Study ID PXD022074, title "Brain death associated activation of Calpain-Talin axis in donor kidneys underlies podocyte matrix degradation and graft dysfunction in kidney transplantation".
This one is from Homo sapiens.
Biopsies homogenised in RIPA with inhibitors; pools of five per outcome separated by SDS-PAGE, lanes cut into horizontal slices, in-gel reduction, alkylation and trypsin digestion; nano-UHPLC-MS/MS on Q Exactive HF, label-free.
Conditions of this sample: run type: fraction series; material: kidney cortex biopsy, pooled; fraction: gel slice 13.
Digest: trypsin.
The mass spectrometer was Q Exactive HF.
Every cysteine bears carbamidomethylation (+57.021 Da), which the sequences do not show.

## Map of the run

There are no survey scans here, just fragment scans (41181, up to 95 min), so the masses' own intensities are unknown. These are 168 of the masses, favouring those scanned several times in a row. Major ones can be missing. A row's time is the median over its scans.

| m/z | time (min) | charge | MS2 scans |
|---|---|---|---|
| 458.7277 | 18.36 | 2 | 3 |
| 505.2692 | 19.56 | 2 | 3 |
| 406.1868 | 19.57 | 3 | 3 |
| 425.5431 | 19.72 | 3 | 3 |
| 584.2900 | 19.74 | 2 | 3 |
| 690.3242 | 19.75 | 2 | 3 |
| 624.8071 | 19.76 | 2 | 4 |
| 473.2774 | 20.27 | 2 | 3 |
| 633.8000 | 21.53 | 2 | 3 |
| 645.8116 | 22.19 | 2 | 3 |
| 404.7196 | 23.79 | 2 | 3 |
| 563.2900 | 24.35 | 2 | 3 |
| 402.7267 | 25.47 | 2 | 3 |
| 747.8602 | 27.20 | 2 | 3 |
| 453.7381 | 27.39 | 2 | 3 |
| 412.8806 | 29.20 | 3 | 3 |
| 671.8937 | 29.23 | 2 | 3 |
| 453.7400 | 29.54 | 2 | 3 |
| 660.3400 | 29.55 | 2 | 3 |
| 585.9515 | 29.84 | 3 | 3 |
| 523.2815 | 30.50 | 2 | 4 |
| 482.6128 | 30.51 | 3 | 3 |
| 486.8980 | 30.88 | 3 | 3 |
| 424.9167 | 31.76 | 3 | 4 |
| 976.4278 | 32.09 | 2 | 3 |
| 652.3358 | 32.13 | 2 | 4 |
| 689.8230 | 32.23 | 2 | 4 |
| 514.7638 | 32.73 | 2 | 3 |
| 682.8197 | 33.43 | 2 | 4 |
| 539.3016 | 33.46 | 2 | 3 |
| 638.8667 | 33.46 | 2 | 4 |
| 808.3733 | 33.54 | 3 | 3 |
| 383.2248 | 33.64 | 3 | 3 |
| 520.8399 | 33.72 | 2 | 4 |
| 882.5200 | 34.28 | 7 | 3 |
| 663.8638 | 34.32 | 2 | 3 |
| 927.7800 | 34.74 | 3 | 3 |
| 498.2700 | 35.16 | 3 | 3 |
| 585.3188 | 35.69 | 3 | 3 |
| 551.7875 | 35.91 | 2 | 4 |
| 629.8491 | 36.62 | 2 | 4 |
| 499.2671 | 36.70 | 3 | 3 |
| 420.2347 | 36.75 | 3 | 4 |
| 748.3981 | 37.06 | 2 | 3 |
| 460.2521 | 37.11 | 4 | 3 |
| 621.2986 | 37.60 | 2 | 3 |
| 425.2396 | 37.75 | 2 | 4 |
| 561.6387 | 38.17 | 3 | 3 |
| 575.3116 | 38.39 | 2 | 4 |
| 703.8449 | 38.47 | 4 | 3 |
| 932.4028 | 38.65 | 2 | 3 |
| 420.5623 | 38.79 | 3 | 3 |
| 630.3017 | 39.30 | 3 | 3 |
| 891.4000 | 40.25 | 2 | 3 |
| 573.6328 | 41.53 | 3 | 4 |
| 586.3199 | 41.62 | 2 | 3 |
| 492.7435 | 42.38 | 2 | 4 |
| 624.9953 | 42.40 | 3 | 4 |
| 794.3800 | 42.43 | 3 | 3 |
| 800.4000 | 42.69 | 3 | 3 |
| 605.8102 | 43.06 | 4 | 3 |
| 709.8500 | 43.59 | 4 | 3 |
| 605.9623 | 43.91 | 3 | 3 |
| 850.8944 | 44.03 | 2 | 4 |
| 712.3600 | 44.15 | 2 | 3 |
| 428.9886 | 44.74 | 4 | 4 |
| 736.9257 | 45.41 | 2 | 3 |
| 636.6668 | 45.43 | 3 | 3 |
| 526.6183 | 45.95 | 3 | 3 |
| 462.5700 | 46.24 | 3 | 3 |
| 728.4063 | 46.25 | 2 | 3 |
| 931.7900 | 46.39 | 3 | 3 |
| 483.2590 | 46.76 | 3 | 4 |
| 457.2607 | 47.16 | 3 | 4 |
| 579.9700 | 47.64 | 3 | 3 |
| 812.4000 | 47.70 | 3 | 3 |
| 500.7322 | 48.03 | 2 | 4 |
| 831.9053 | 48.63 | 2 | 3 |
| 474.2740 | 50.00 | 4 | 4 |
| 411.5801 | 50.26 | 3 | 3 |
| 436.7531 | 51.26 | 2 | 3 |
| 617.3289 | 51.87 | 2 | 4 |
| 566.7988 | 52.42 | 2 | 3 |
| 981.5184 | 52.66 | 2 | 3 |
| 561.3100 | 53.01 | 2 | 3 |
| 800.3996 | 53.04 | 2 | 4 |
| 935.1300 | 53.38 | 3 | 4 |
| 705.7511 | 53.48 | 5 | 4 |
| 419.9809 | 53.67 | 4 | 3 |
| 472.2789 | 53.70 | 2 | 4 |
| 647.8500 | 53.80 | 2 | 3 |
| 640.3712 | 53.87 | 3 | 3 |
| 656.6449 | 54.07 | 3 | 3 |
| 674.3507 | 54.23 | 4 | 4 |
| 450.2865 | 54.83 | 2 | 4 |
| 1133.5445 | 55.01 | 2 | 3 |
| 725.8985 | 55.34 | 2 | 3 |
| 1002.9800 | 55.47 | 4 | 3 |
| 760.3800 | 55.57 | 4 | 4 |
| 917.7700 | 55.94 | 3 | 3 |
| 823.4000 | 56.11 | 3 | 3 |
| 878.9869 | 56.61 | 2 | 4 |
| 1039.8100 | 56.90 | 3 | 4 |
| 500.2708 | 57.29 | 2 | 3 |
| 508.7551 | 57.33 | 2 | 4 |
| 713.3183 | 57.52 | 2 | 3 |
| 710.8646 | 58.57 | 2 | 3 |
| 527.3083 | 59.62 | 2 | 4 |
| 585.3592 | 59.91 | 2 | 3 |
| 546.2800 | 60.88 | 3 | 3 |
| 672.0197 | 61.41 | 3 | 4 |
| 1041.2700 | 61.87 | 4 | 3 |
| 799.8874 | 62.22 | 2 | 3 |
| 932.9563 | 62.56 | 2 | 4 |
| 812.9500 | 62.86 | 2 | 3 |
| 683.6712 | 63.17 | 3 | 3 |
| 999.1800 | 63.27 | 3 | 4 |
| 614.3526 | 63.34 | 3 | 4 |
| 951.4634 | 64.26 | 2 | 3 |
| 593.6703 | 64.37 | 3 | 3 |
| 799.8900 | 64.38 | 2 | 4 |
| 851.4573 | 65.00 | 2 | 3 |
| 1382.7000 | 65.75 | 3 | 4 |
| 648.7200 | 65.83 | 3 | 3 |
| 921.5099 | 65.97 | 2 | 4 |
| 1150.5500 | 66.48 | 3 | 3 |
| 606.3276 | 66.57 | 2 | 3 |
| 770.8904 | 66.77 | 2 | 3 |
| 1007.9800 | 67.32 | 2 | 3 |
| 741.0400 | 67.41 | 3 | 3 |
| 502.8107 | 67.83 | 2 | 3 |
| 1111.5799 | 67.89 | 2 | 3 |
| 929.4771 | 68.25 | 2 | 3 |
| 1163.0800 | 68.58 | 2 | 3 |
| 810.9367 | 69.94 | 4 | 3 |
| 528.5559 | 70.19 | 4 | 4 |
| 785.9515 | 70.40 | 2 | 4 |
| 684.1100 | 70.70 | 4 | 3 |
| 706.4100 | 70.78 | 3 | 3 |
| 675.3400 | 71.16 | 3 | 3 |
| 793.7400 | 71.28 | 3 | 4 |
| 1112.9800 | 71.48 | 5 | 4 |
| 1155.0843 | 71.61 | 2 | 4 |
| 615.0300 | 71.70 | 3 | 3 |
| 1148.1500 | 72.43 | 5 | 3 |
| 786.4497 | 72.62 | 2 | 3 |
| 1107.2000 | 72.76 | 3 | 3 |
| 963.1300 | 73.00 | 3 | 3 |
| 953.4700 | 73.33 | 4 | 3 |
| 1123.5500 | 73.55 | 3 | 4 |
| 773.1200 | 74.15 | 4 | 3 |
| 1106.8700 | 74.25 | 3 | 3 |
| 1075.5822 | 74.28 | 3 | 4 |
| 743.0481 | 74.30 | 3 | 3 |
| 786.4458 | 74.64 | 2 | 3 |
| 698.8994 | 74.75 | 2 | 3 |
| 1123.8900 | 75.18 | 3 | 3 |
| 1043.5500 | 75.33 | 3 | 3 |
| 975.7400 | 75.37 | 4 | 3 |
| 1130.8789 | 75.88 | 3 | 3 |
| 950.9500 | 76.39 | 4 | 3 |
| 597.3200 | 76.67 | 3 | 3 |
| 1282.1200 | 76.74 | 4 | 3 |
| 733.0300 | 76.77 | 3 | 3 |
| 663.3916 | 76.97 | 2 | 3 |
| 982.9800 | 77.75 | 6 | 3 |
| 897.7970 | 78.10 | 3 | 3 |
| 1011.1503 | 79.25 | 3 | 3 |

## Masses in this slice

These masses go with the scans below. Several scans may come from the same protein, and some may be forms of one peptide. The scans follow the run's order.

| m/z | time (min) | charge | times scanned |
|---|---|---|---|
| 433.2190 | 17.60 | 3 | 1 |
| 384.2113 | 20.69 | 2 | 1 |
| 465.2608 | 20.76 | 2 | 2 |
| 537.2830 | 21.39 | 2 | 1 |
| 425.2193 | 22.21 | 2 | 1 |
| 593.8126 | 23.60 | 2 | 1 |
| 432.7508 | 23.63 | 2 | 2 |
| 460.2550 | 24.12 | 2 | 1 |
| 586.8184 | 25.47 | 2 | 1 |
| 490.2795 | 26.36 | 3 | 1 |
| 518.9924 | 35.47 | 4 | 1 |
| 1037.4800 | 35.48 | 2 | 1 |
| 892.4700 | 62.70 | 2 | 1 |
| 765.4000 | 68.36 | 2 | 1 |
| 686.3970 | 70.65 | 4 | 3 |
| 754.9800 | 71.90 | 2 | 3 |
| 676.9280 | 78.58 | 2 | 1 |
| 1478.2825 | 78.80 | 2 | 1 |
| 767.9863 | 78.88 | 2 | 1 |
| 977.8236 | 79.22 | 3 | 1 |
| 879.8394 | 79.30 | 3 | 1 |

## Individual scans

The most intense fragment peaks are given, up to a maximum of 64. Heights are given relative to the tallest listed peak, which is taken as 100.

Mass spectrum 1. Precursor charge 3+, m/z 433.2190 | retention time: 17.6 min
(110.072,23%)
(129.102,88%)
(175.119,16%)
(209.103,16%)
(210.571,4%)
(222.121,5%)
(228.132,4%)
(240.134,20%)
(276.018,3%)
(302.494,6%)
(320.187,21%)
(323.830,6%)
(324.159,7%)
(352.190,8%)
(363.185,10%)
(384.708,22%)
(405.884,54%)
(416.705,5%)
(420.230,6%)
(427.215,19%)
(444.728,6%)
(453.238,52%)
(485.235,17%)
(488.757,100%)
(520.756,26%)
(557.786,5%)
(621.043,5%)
Best hit: EKAHEGARPM(+15.99)R
Reliability: 0.99
Annotation: 110.072 imm(H), 175.119 y1, 209.103 internal AH, 240.134 b2-H2O, 320.187 y6-CH4SO++, 323.830 y8+++, 352.190 y6++, 384.708 y7-CH4SO++, 416.705 y7++, 427.215 precursor-H2O+++, 453.238 y8-CH4SO++, 485.235 y8++, 488.757 b9++, 520.756 y9++

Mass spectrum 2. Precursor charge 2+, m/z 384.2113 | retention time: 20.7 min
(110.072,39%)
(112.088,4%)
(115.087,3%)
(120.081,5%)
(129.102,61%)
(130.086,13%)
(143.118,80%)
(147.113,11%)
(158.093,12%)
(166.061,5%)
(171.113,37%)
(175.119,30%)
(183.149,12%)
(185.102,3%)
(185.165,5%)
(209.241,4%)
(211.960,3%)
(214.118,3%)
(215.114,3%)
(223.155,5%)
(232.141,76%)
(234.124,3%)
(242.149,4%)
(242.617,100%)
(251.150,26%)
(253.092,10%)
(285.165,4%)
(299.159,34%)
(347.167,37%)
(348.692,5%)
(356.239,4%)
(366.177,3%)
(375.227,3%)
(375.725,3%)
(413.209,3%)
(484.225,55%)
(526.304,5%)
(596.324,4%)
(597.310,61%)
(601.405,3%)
Best hit: AVLHDGR
Reliability: 0.99
Annotation: 110.072 imm(H), 112.088 imm(R-NH3), 143.118 a2, 158.093 y1-NH3, 171.113 b2, 175.119 y1, 215.114 y2-NH3, 223.155 internal LH-CO, 232.141 y2, 242.617 y4++, 251.150 internal LH, 253.092 internal HD, 299.159 y5++, 347.167 y3, 348.692 y6++, 366.177 internal LHD, 484.225 y4, 597.310 y5

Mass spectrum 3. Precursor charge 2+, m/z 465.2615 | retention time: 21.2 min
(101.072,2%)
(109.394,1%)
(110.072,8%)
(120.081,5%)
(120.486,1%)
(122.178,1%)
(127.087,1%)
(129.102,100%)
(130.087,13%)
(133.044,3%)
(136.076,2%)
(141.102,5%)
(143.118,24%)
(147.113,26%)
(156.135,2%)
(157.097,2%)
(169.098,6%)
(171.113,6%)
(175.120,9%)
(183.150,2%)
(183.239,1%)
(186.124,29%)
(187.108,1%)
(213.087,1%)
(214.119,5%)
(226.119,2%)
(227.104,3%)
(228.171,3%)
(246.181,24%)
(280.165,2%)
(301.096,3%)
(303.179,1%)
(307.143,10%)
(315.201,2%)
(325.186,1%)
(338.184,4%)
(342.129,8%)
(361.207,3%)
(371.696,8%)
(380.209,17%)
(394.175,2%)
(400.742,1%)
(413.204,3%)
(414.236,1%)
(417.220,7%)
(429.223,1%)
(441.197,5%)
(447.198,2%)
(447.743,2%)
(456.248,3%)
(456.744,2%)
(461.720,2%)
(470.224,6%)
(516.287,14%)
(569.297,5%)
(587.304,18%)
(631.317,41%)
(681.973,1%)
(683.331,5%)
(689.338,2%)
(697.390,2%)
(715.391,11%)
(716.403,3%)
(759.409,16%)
Best hit: GLKDVNQR
Reliability: 0.95
Annotation: 101.072 imm(Q), 143.118 a2, 171.113 b2, 175.120 y1, 303.179 y2, 371.696 y6-NH3++, 380.209 y6++, 414.236 b4, 417.220 y3, 456.744 precursor-NH3++, 516.287 y4, 631.317 y5, 759.409 y6

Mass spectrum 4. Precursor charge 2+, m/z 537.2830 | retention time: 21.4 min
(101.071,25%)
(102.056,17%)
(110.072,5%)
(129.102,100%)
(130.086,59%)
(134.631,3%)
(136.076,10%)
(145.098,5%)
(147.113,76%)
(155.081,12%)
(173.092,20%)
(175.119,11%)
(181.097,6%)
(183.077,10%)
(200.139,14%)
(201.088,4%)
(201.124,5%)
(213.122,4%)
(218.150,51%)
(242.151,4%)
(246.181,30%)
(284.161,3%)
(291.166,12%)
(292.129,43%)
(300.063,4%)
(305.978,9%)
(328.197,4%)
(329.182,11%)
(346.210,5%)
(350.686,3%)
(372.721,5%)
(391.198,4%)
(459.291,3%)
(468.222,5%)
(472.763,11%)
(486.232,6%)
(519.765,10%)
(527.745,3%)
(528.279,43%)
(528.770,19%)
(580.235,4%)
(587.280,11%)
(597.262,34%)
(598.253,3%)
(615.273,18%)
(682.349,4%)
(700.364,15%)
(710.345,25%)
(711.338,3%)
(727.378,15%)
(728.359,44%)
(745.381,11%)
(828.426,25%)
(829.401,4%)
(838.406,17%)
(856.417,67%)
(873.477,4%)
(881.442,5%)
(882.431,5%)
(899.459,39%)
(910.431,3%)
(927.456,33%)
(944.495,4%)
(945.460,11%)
Best hit: EAERELQAK
Reliability: 0.99
Annotation: 101.071 imm(Q), 102.056 a1, 129.102 y1-H2O, 130.086 y1-NH3, 147.113 y1, 173.092 a2, 183.077 b2-H2O, 200.139 y2-H2O, 201.088 b2, 201.124 y2-NH3, 218.150 y2, 242.151 internal LQ, 328.197 y3-H2O, 329.182 y3-NH3, 346.210 y3, 372.721 y6++, 459.291 y4, 468.222 b4-H2O, 472.763 y8++, 486.232 b4, 528.279 precursor-H2O++, 528.770 precursor-NH3++, 587.280 a5, 597.262 b5-H2O, 598.253 b5-NH3, 615.273 b5, 700.364 a6, 710.345 b6-H2O, 711.338 b6-NH3, 728.359 b6, 828.426 a7, 838.406 b7-H2O, 856.417 b7, 873.477 y7, 899.459 a8, 910.431 b8-NH3, 927.456 b8

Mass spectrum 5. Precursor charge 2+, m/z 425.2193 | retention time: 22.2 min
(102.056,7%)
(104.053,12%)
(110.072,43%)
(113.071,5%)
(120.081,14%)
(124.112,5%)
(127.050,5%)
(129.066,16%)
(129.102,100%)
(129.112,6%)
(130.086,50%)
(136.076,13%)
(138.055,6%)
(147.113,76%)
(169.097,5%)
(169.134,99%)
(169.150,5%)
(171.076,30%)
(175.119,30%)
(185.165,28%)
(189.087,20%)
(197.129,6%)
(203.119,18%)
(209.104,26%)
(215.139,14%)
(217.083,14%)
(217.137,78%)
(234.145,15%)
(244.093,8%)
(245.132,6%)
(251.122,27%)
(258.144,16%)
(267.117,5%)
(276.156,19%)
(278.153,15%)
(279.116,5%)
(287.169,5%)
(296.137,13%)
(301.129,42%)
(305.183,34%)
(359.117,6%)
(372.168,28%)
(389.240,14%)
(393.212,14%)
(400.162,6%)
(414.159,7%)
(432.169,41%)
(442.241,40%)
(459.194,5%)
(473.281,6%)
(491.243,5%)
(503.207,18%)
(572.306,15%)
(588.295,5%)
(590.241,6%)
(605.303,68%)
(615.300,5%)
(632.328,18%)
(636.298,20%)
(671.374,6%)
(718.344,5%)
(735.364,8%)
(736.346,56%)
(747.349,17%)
Best hit: IMYHASK
Reliability: 0.99
Annotation: 104.053 imm(M), 110.072 imm(H), 129.102 y1-H2O, 130.086 y1-NH3, 136.076 imm(Y), 147.113 y1, 217.137 a2, 234.145 y2, 245.132 b2, 287.169 y3-H2O, 296.137 internal HAS, 305.183 y3, 372.168 internal YHA, 432.169 internal MYH, 442.241 y4, 503.207 internal MYHA, 605.303 y5, 736.346 y6

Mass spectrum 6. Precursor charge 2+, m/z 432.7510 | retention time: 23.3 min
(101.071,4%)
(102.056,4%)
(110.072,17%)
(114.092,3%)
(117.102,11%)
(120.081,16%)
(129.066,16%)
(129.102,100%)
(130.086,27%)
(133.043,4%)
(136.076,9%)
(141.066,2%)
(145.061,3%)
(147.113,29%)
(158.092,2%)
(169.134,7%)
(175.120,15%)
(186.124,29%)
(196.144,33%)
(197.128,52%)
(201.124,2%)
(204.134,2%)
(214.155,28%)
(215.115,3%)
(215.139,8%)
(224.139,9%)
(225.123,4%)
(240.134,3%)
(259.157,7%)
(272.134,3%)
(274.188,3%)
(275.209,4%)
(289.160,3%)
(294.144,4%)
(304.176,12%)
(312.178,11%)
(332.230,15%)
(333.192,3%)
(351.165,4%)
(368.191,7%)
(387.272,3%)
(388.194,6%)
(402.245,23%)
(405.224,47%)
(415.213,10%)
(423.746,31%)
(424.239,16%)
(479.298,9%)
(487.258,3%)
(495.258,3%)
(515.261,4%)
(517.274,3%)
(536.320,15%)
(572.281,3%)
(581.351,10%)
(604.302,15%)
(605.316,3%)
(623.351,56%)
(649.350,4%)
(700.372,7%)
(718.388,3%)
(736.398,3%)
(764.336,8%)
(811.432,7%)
Best hit: QISGFGKK
Reliability: 0.99
Annotation: 101.071 a1, 120.081 imm(F), 129.102 y1-H2O, 130.086 y1-NH3, 147.113 y1, 214.155 a2, 224.139 b2-H2O, 225.123 b2-NH3, 275.209 y2, 312.178 y6++, 332.230 y3, 333.192 internal FGK, 368.191 b4-H2O, 423.746 precursor-H2O++, 424.239 precursor-NH3++, 479.298 y4, 515.261 b5-H2O, 536.320 y5, 572.281 b6-H2O, 623.351 y6, 700.372 b7-H2O, 718.388 b7

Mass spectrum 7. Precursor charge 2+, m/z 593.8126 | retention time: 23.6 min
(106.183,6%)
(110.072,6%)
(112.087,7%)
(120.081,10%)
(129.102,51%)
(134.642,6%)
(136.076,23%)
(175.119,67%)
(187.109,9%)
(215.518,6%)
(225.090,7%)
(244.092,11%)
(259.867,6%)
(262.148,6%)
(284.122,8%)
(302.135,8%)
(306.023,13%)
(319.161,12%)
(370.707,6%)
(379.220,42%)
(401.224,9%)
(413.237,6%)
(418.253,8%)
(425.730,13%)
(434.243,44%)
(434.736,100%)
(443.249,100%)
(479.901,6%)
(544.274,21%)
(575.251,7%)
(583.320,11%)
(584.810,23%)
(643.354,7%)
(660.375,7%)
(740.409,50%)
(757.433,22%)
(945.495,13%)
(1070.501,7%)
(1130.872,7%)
Best hit: VSDQPLESRR
Reliability: 0.99
Annotation: 112.087 imm(R-NH3), 175.119 y1, 187.109 b2, 244.092 internal DQ, 284.122 b3-H2O, 302.135 b3, 370.707 y6-NH3++, 379.220 y6++, 401.224 y3-NH3, 418.253 y3, 434.243 y7-H2O++, 434.736 y7-NH3++, 443.249 y7++, 544.274 y9++, 583.320 internal PLESR, 584.810 precursor-H2O++, 643.354 y5-NH3, 660.375 y5, 740.409 y6-NH3, 757.433 y6

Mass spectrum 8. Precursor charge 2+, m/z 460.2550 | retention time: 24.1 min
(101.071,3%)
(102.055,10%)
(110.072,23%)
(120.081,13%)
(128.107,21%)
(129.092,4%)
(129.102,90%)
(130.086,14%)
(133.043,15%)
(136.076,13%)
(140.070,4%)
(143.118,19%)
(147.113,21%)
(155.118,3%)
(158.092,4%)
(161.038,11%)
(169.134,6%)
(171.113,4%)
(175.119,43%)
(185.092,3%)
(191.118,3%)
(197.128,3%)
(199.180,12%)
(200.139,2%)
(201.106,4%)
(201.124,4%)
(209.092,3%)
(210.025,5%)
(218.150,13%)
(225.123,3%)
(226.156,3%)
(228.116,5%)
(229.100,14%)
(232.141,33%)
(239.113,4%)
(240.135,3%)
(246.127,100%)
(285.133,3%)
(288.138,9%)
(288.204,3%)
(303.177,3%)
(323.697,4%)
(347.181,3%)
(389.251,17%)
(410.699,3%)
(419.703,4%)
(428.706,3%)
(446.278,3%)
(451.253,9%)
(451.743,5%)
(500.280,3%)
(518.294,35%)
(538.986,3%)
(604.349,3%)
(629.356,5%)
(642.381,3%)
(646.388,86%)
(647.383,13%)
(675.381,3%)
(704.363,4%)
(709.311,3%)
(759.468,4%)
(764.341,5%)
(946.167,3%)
Best hit: CIKETLR
Reliability: 0.99
Annotation: 102.055 imm(E), 133.043 a1, 158.092 y1-NH3, 175.119 y1, 246.127 a2, 288.204 y2, 323.697 y5++, 389.251 y3, 451.253 precursor-H2O++, 451.743 precursor-NH3++, 500.280 y4-H2O, 518.294 y4, 629.356 y5-NH3, 646.388 y5, 759.468 y6

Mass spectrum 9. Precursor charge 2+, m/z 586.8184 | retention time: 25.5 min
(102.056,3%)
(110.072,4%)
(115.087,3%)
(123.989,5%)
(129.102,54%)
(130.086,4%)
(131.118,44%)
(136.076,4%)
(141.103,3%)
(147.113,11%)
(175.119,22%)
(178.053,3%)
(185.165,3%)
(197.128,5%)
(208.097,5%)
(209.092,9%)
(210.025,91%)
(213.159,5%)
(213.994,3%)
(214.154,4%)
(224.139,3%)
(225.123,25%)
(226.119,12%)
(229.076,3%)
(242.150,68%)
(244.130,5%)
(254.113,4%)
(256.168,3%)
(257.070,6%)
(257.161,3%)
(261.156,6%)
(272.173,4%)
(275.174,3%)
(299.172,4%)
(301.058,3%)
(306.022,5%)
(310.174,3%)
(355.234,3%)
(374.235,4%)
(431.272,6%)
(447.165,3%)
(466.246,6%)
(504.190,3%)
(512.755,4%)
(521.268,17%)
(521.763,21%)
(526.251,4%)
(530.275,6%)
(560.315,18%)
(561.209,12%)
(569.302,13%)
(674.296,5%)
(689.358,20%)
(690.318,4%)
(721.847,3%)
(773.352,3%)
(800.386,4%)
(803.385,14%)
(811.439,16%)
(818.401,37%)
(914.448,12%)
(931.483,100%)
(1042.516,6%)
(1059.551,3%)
Best hit: LQLEEERQK
Reliability: 0.99
Annotation: 102.056 imm(E), 129.102 y1-H2O, 130.086 y1-NH3, 147.113 y1, 214.154 a2, 224.139 b2-H2O, 225.123 b2-NH3, 242.150 b2, 257.161 y2-H2O, 275.174 y2, 355.234 b3, 431.272 y3, 466.246 y7++, 521.268 y8-H2O++, 521.763 y8-NH3++, 530.275 y8++, 560.315 y4, 689.358 y5, 800.386 y6-H2O, 818.401 y6, 931.483 y7, 1042.516 y8-NH3, 1059.551 y8

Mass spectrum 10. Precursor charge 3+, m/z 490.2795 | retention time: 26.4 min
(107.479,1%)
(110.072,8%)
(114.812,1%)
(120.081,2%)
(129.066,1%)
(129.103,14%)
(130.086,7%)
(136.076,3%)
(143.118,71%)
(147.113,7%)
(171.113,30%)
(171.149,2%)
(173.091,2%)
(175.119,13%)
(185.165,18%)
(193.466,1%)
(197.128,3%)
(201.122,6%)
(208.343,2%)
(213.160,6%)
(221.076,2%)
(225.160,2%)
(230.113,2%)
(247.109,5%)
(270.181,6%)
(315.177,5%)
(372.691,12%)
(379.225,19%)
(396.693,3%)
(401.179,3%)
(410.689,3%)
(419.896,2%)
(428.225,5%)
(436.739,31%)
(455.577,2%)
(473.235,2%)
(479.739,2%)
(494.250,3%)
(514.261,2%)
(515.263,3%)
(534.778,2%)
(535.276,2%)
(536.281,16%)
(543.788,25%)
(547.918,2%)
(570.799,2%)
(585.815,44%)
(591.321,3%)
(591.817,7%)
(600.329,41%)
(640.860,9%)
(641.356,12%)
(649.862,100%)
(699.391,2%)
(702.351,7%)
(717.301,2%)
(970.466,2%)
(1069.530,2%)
Best hit: AVVIVDDRGRPSGK
Reliability: 0.99
Annotation: 129.103 y1-H2O, 130.086 y1-NH3, 143.118 a2, 147.113 y1, 171.113 b2, 185.165 internal VI-CO, 213.160 internal VI, 270.181 b3, 379.225 y7++, 428.225 y8-NH3++, 436.739 y8++, 494.250 y9++, 534.778 y10-H2O++, 535.276 y10-NH3++, 543.788 y10++, 591.321 y11-H2O++, 591.817 y11-NH3++, 600.329 y11++, 640.860 y12-H2O++, 641.356 y12-NH3++, 649.862 y12++, 699.391 y13++, 970.466 y9-NH3, 1069.530 y10-NH3

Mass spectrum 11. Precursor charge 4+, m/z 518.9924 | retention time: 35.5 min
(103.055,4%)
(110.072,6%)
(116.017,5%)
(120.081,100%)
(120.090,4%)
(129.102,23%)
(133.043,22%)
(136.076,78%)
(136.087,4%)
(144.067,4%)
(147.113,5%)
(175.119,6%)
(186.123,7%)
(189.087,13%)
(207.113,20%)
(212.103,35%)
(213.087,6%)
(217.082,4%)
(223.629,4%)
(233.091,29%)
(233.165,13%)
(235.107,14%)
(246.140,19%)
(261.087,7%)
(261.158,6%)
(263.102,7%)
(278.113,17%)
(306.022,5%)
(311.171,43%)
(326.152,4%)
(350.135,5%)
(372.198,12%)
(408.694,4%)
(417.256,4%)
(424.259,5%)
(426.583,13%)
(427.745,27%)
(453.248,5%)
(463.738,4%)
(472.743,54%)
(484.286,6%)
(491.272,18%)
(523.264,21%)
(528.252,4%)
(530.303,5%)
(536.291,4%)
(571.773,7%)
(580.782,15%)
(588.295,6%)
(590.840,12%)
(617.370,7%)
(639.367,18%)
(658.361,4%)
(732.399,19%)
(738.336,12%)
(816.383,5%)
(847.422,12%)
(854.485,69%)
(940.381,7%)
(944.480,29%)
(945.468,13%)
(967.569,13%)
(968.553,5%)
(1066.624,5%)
Best hit: GRGTFCSFDTPDDSIRNK
Reliability: 0.99
Annotation: 120.081 imm(F), 129.102 y1-H2O, 133.043 imm(C(cam)), 147.113 y1, 261.158 y2, 350.135 internal SFD, 372.198 b4, 417.256 y3, 463.738 y8-H2O++, 472.743 y8++, 523.264 y9++, 571.773 y10-H2O++, 580.782 y10++, 617.370 y5, 732.399 y6, 847.422 y7, 944.480 y8

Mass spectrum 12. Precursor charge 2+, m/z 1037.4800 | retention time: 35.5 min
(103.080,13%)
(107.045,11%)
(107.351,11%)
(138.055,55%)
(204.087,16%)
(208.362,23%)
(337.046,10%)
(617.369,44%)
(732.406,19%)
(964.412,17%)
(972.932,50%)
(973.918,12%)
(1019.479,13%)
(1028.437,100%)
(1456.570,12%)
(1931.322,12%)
Best hit: GRGTFCSFDTPDDSIRNK with an M+1 precursor
Reliability: 0.60
Annotation: 617.369 y5, 732.406 y6, 1028.437 b9, 1456.570 b13

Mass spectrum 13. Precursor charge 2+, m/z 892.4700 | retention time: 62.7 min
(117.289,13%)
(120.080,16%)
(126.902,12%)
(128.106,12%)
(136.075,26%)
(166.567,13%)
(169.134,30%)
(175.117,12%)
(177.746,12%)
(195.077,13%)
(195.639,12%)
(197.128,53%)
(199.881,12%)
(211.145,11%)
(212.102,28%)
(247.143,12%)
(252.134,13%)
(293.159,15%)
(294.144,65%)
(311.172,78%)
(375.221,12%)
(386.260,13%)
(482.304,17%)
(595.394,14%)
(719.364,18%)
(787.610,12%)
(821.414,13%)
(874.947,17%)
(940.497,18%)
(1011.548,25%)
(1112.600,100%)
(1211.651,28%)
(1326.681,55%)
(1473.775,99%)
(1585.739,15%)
Best hit: NPVFDVTASEELPLPR
Reliability: 0.90
Annotation: 120.080 imm(F), 169.134 internal PV-CO, 175.117 y1, 195.077 b2-NH3, 197.128 internal PV, 211.145 internal LP, 212.102 b2, 247.143 internal VF, 293.159 b3-H2O, 294.144 b3-NH3, 311.172 b3, 482.304 y4, 595.394 y5, 940.497 y8, 1011.548 y9, 1112.600 y10, 1211.651 y11, 1326.681 y12, 1473.775 y13

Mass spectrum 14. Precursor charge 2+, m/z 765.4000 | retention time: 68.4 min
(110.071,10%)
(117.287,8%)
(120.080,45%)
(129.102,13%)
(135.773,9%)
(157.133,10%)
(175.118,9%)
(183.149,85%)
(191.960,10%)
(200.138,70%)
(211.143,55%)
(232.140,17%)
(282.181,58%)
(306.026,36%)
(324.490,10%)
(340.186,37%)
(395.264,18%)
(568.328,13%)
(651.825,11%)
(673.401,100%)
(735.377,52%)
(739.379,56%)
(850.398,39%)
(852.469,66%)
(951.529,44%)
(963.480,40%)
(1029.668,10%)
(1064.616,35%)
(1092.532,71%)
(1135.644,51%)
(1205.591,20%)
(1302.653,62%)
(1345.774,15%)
Best hit: NLPLELDFLNEGR
Reliability: 0.99
Annotation: 120.080 imm(F), 175.118 y1, 200.138 a2, 232.140 y2, 340.186 internal PLE, 651.825 y11++, 735.377 y6, 850.398 y7, 963.480 y8, 1092.532 y9, 1205.591 y10, 1302.653 y11
Further peaks fit a co-eluting peptide: ALPLALVLHELGAGR/2 at m/z 765.46, with 282.181 b3, 395.264 b4, 739.379 y7, 951.529 y9, 1064.616 y10, 1135.644 y11

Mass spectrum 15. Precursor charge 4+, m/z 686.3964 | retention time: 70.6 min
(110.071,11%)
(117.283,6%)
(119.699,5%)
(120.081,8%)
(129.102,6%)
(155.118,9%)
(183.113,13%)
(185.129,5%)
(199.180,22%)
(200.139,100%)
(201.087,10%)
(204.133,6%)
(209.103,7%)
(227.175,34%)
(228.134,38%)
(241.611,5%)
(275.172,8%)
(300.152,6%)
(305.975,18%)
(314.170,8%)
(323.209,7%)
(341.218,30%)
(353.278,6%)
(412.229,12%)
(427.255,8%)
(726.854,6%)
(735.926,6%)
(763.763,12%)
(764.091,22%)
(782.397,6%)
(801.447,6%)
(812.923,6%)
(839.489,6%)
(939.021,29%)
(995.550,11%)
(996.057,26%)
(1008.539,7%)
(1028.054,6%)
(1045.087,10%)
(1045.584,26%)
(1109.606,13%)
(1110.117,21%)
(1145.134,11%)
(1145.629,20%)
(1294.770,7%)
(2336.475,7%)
Best hit: NLLLAEVINIIKREDLLNNAAHAGK
Reliability: 0.99
Annotation: 110.071 imm(H), 129.102 y1-H2O, 185.129 internal LA, 199.180 internal LL-CO, 200.139 a2, 201.087 internal AE, 204.133 y2, 209.103 internal AH, 227.175 internal LL, 228.134 b2, 275.172 y3, 300.152 internal AEV, 314.170 internal LAE, 323.209 b3-H2O, 341.218 b3, 412.229 y4, 427.255 internal LLAE, 763.763 y21+++, 764.091 y21+++ isotope, 782.397 y8, 801.447 y22+++, 939.021 y17++, 995.550 y18++, 1008.539 y10, 1045.087 y19++, 1109.606 y20++, 1110.117 y20++ isotope, 1145.134 y21++, 1145.629 y21++ isotope

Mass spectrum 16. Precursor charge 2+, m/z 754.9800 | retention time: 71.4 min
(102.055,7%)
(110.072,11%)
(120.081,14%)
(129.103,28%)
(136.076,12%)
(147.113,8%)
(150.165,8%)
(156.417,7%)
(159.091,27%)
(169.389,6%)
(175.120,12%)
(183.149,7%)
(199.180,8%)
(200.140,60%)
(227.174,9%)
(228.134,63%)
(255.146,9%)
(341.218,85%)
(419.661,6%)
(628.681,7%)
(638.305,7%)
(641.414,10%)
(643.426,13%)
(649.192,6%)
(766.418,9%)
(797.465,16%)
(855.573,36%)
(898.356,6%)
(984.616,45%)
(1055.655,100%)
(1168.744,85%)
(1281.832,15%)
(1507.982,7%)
Best hit: NLLLAEVINIIKR
Reliability: 0.99
Annotation: 102.055 imm(E), 175.120 y1, 199.180 internal LL-CO, 200.140 a2, 227.174 internal LL, 228.134 b2, 341.218 b3, 641.414 y11++, 643.426 y5, 855.573 y7, 984.616 y8, 1055.655 y9, 1168.744 y10, 1281.832 y11

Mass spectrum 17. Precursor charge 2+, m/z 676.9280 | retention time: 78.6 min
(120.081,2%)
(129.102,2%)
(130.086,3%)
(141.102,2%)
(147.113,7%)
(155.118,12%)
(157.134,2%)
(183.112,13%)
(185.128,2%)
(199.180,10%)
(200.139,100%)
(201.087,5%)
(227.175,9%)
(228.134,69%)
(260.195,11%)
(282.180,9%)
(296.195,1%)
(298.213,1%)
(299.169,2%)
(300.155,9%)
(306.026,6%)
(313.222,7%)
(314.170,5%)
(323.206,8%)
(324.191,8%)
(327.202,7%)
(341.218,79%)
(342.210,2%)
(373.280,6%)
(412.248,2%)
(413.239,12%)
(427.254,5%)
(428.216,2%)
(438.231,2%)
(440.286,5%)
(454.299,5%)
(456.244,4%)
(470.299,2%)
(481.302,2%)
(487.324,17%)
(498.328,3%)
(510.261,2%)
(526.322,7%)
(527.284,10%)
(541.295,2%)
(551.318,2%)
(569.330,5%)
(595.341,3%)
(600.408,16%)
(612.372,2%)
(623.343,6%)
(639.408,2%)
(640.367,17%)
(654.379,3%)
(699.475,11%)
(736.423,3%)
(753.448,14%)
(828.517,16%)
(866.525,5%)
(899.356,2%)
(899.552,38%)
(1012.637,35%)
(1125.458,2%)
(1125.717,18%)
Compared with scan 16, the neutral mass is about 156.10 Da lighter. Recurring here: that scan's b2 and b3. Shifted by that mass: scan 16's y5 to 487.324 (y4 here), y7 to 699.475 (y6 here), y8 to 828.517 (y7 here), y9 to 899.552 (y8 here), y10 to 1012.637 (y9 here).
Best hit: NLLLAEVINIIK
Reliability: 0.99
Annotation: 129.102 y1-H2O, 130.086 y1-NH3, 147.113 y1, 157.134 internal LA-CO, 185.128 internal LA, 199.180 internal LL-CO, 200.139 a2, 201.087 internal AE, 227.175 internal LL, 228.134 b2, 260.195 y2, 298.213 internal LLA, 300.155 internal AEV, 313.222 a3, 314.170 internal LAE, 323.206 b3-H2O, 324.191 b3-NH3, 327.202 internal VIN, 341.218 b3, 373.280 y3, 413.239 internal LAEV, 427.254 internal LLAE, 440.286 internal VINI, 454.299 b4, 456.244 internal EVIN, 470.299 y4-NH3, 487.324 y4, 600.408 y5, 654.379 b6, 699.475 y6, 736.423 b7-NH3, 753.448 b7, 828.517 y7, 866.525 b8, 899.552 y8, 1012.637 y9, 1125.717 y10

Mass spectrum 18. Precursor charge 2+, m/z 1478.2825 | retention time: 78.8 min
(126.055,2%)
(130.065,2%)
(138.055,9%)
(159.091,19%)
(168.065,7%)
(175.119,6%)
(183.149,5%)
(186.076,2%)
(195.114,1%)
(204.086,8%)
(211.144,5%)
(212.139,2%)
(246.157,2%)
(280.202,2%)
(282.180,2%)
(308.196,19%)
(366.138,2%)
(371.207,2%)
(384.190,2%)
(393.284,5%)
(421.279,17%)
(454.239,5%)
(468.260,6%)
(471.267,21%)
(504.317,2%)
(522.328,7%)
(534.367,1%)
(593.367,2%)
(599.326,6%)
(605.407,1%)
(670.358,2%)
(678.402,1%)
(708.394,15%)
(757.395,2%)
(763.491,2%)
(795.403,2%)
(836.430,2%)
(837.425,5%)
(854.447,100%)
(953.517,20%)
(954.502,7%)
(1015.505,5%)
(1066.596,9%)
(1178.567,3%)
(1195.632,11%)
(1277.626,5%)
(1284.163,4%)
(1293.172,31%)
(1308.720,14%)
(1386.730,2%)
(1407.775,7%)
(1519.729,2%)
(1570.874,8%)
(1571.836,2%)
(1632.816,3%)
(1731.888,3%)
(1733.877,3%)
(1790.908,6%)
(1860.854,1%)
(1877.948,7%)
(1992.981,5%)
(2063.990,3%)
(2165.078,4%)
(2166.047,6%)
Best hit: LAWPPLLTADSGYYVLELVPSAQPGAAR
Reliability: 0.99
Annotation: 159.091 imm(W), 175.119 y1, 183.149 internal PL-CO, 195.114 internal PP, 211.144 internal PL, 246.157 y2, 308.196 internal PPL, 371.207 b3, 384.190 internal PSAQ, 421.279 internal PPLL, 454.239 y5-NH3, 468.260 b4, 471.267 y5, 522.328 internal PPLLT, 593.367 internal PPLLTA, 599.326 y6, 670.358 y7, 678.402 b6, 757.395 y8, 836.430 y9-H2O, 837.425 y9-NH3, 854.447 y9, 953.517 y10, 1066.596 y11, 1195.632 y12, 1284.163 y25-H2O++, 1293.172 y25++, 1308.720 y13, 1407.775 y14, 1570.874 y15, 1790.908 y17, 1877.948 y18, 1992.981 y19, 2165.078 y21

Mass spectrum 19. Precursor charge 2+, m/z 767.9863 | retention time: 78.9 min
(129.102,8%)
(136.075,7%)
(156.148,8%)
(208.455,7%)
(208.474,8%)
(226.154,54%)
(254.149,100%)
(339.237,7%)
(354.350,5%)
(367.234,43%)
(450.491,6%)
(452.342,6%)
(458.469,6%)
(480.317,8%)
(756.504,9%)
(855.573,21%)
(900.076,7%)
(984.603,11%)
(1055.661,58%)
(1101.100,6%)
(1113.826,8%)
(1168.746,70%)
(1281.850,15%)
Relative to scan 16, this peptide measures about 26.01 Da heavier. The peaks in common include scan 16's y7, y8, y9, y10 and y11. Shifted by that mass: scan 16's b2 to 254.149, b3 to 367.234.
Best hit: (+26.02)-NLLLAEVINIIKR
Reliability: 0.80
Annotation: 226.154 a2, 254.149 b2, 339.237 a3, 367.234 b3, 480.317 b4, 756.504 y6, 855.573 y7, 984.603 y8, 1055.661 y9, 1168.746 y10, 1281.850 y11

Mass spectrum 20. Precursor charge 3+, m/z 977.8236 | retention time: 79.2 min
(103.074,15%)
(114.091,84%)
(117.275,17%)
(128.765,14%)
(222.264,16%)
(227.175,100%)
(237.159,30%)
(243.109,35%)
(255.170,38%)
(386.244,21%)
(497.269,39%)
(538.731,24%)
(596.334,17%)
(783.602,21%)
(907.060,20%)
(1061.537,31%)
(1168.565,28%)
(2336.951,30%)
Best hit: LLCDIGHSEEKLGFHYEDIIICLR with an M+1 precursor
Reliability: 0.60
Annotation: 227.175 b2, 1061.537 y17++

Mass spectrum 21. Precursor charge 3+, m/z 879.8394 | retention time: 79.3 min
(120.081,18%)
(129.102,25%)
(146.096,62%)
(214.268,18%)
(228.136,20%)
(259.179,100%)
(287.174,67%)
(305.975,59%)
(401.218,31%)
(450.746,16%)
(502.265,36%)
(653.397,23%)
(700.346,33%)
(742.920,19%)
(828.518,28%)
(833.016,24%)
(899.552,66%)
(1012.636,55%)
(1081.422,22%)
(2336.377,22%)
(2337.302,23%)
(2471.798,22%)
Best hit: (+26.02)-IFNTWLGDPSKNLLLAEVINIIK
Reliability: 0.40
Annotation: 120.081 imm(F), 129.102 y1-H2O, 228.136 internal NL, 259.179 a2, 287.174 b2, 401.218 b3, 502.265 b4, 653.397 internal PSKNLL, 700.346 b12++, 828.518 y7, 833.016 y15++, 899.552 y8, 1012.636 y9

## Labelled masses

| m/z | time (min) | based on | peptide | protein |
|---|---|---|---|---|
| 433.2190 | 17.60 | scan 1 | EKAHEGARPM(+15.99)R | CORO1C (or a close relative) |
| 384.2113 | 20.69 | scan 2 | AVLHDGR | ADCK1 |
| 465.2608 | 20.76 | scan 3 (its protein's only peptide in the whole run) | GLKDVNQR | CCDC85C (rests on one peptide) |
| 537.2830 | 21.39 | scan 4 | EAERELQAK | SEPTIN10 |
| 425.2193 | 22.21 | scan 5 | IMYHASK | CSK |
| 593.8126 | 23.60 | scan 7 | VSDQPLESRR | EHHADH |
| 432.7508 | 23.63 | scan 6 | QISGFGKK | CD46 |
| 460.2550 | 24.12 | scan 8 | CIKETLR | CYP51A1 |
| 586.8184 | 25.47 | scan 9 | LQLEEERQK | LRRFIP2 |
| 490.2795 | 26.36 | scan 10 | AVVIVDDRGRPSGK | NONO |
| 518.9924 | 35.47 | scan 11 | GRGTFCSFDTPDDSIRNK | ABAT |
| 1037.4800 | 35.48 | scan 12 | GRGTFCSFDTPDDSIRNK with an M+1 precursor (uncertain) | ABAT, if the peptide is right |
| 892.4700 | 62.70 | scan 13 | NPVFDVTASEELPLPR | AMN |
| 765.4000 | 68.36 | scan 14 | NLPLELDFLNEGR | ADCK1 |
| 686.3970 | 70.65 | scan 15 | NLLLAEVINIIKREDLLNNAAHAGK | ABAT |
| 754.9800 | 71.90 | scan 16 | NLLLAEVINIIKR | ABAT |
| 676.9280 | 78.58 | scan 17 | NLLLAEVINIIK | ABAT |
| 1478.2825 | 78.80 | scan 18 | LAWPPLLTADSGYYVLELVPSAQPGAAR | VWA1 |
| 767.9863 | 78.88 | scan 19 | (+26.02)-NLLLAEVINIIKR (uncertain) | ABAT, if the peptide is right |
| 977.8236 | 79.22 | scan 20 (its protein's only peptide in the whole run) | LLCDIGHSEEKLGFHYEDIIICLR with an M+1 precursor (uncertain) | RICTOR, if the peptide is right (rests on one peptide) |
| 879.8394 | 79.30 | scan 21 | (+26.02)-IFNTWLGDPSKNLLLAEVINIIK (only a guess) | ABAT, if the peptide is right |

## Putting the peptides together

- Scans 2 and 14: 2 peptides of AarF domain-containing protein kinase 1 (ADCK1, Q86TW2). These scans cover residues 172-178 and 226-238 of its 530 residues.
- Scans 11, 15, 16 and 17: 4 peptides of 4-aminobutyrate aminotransferase, mitochondrial (ABAT, P80404). These scans cover residues 389-413 and 435-452 of its 500 residues. Scans 12, 19 and 21 may belong here too.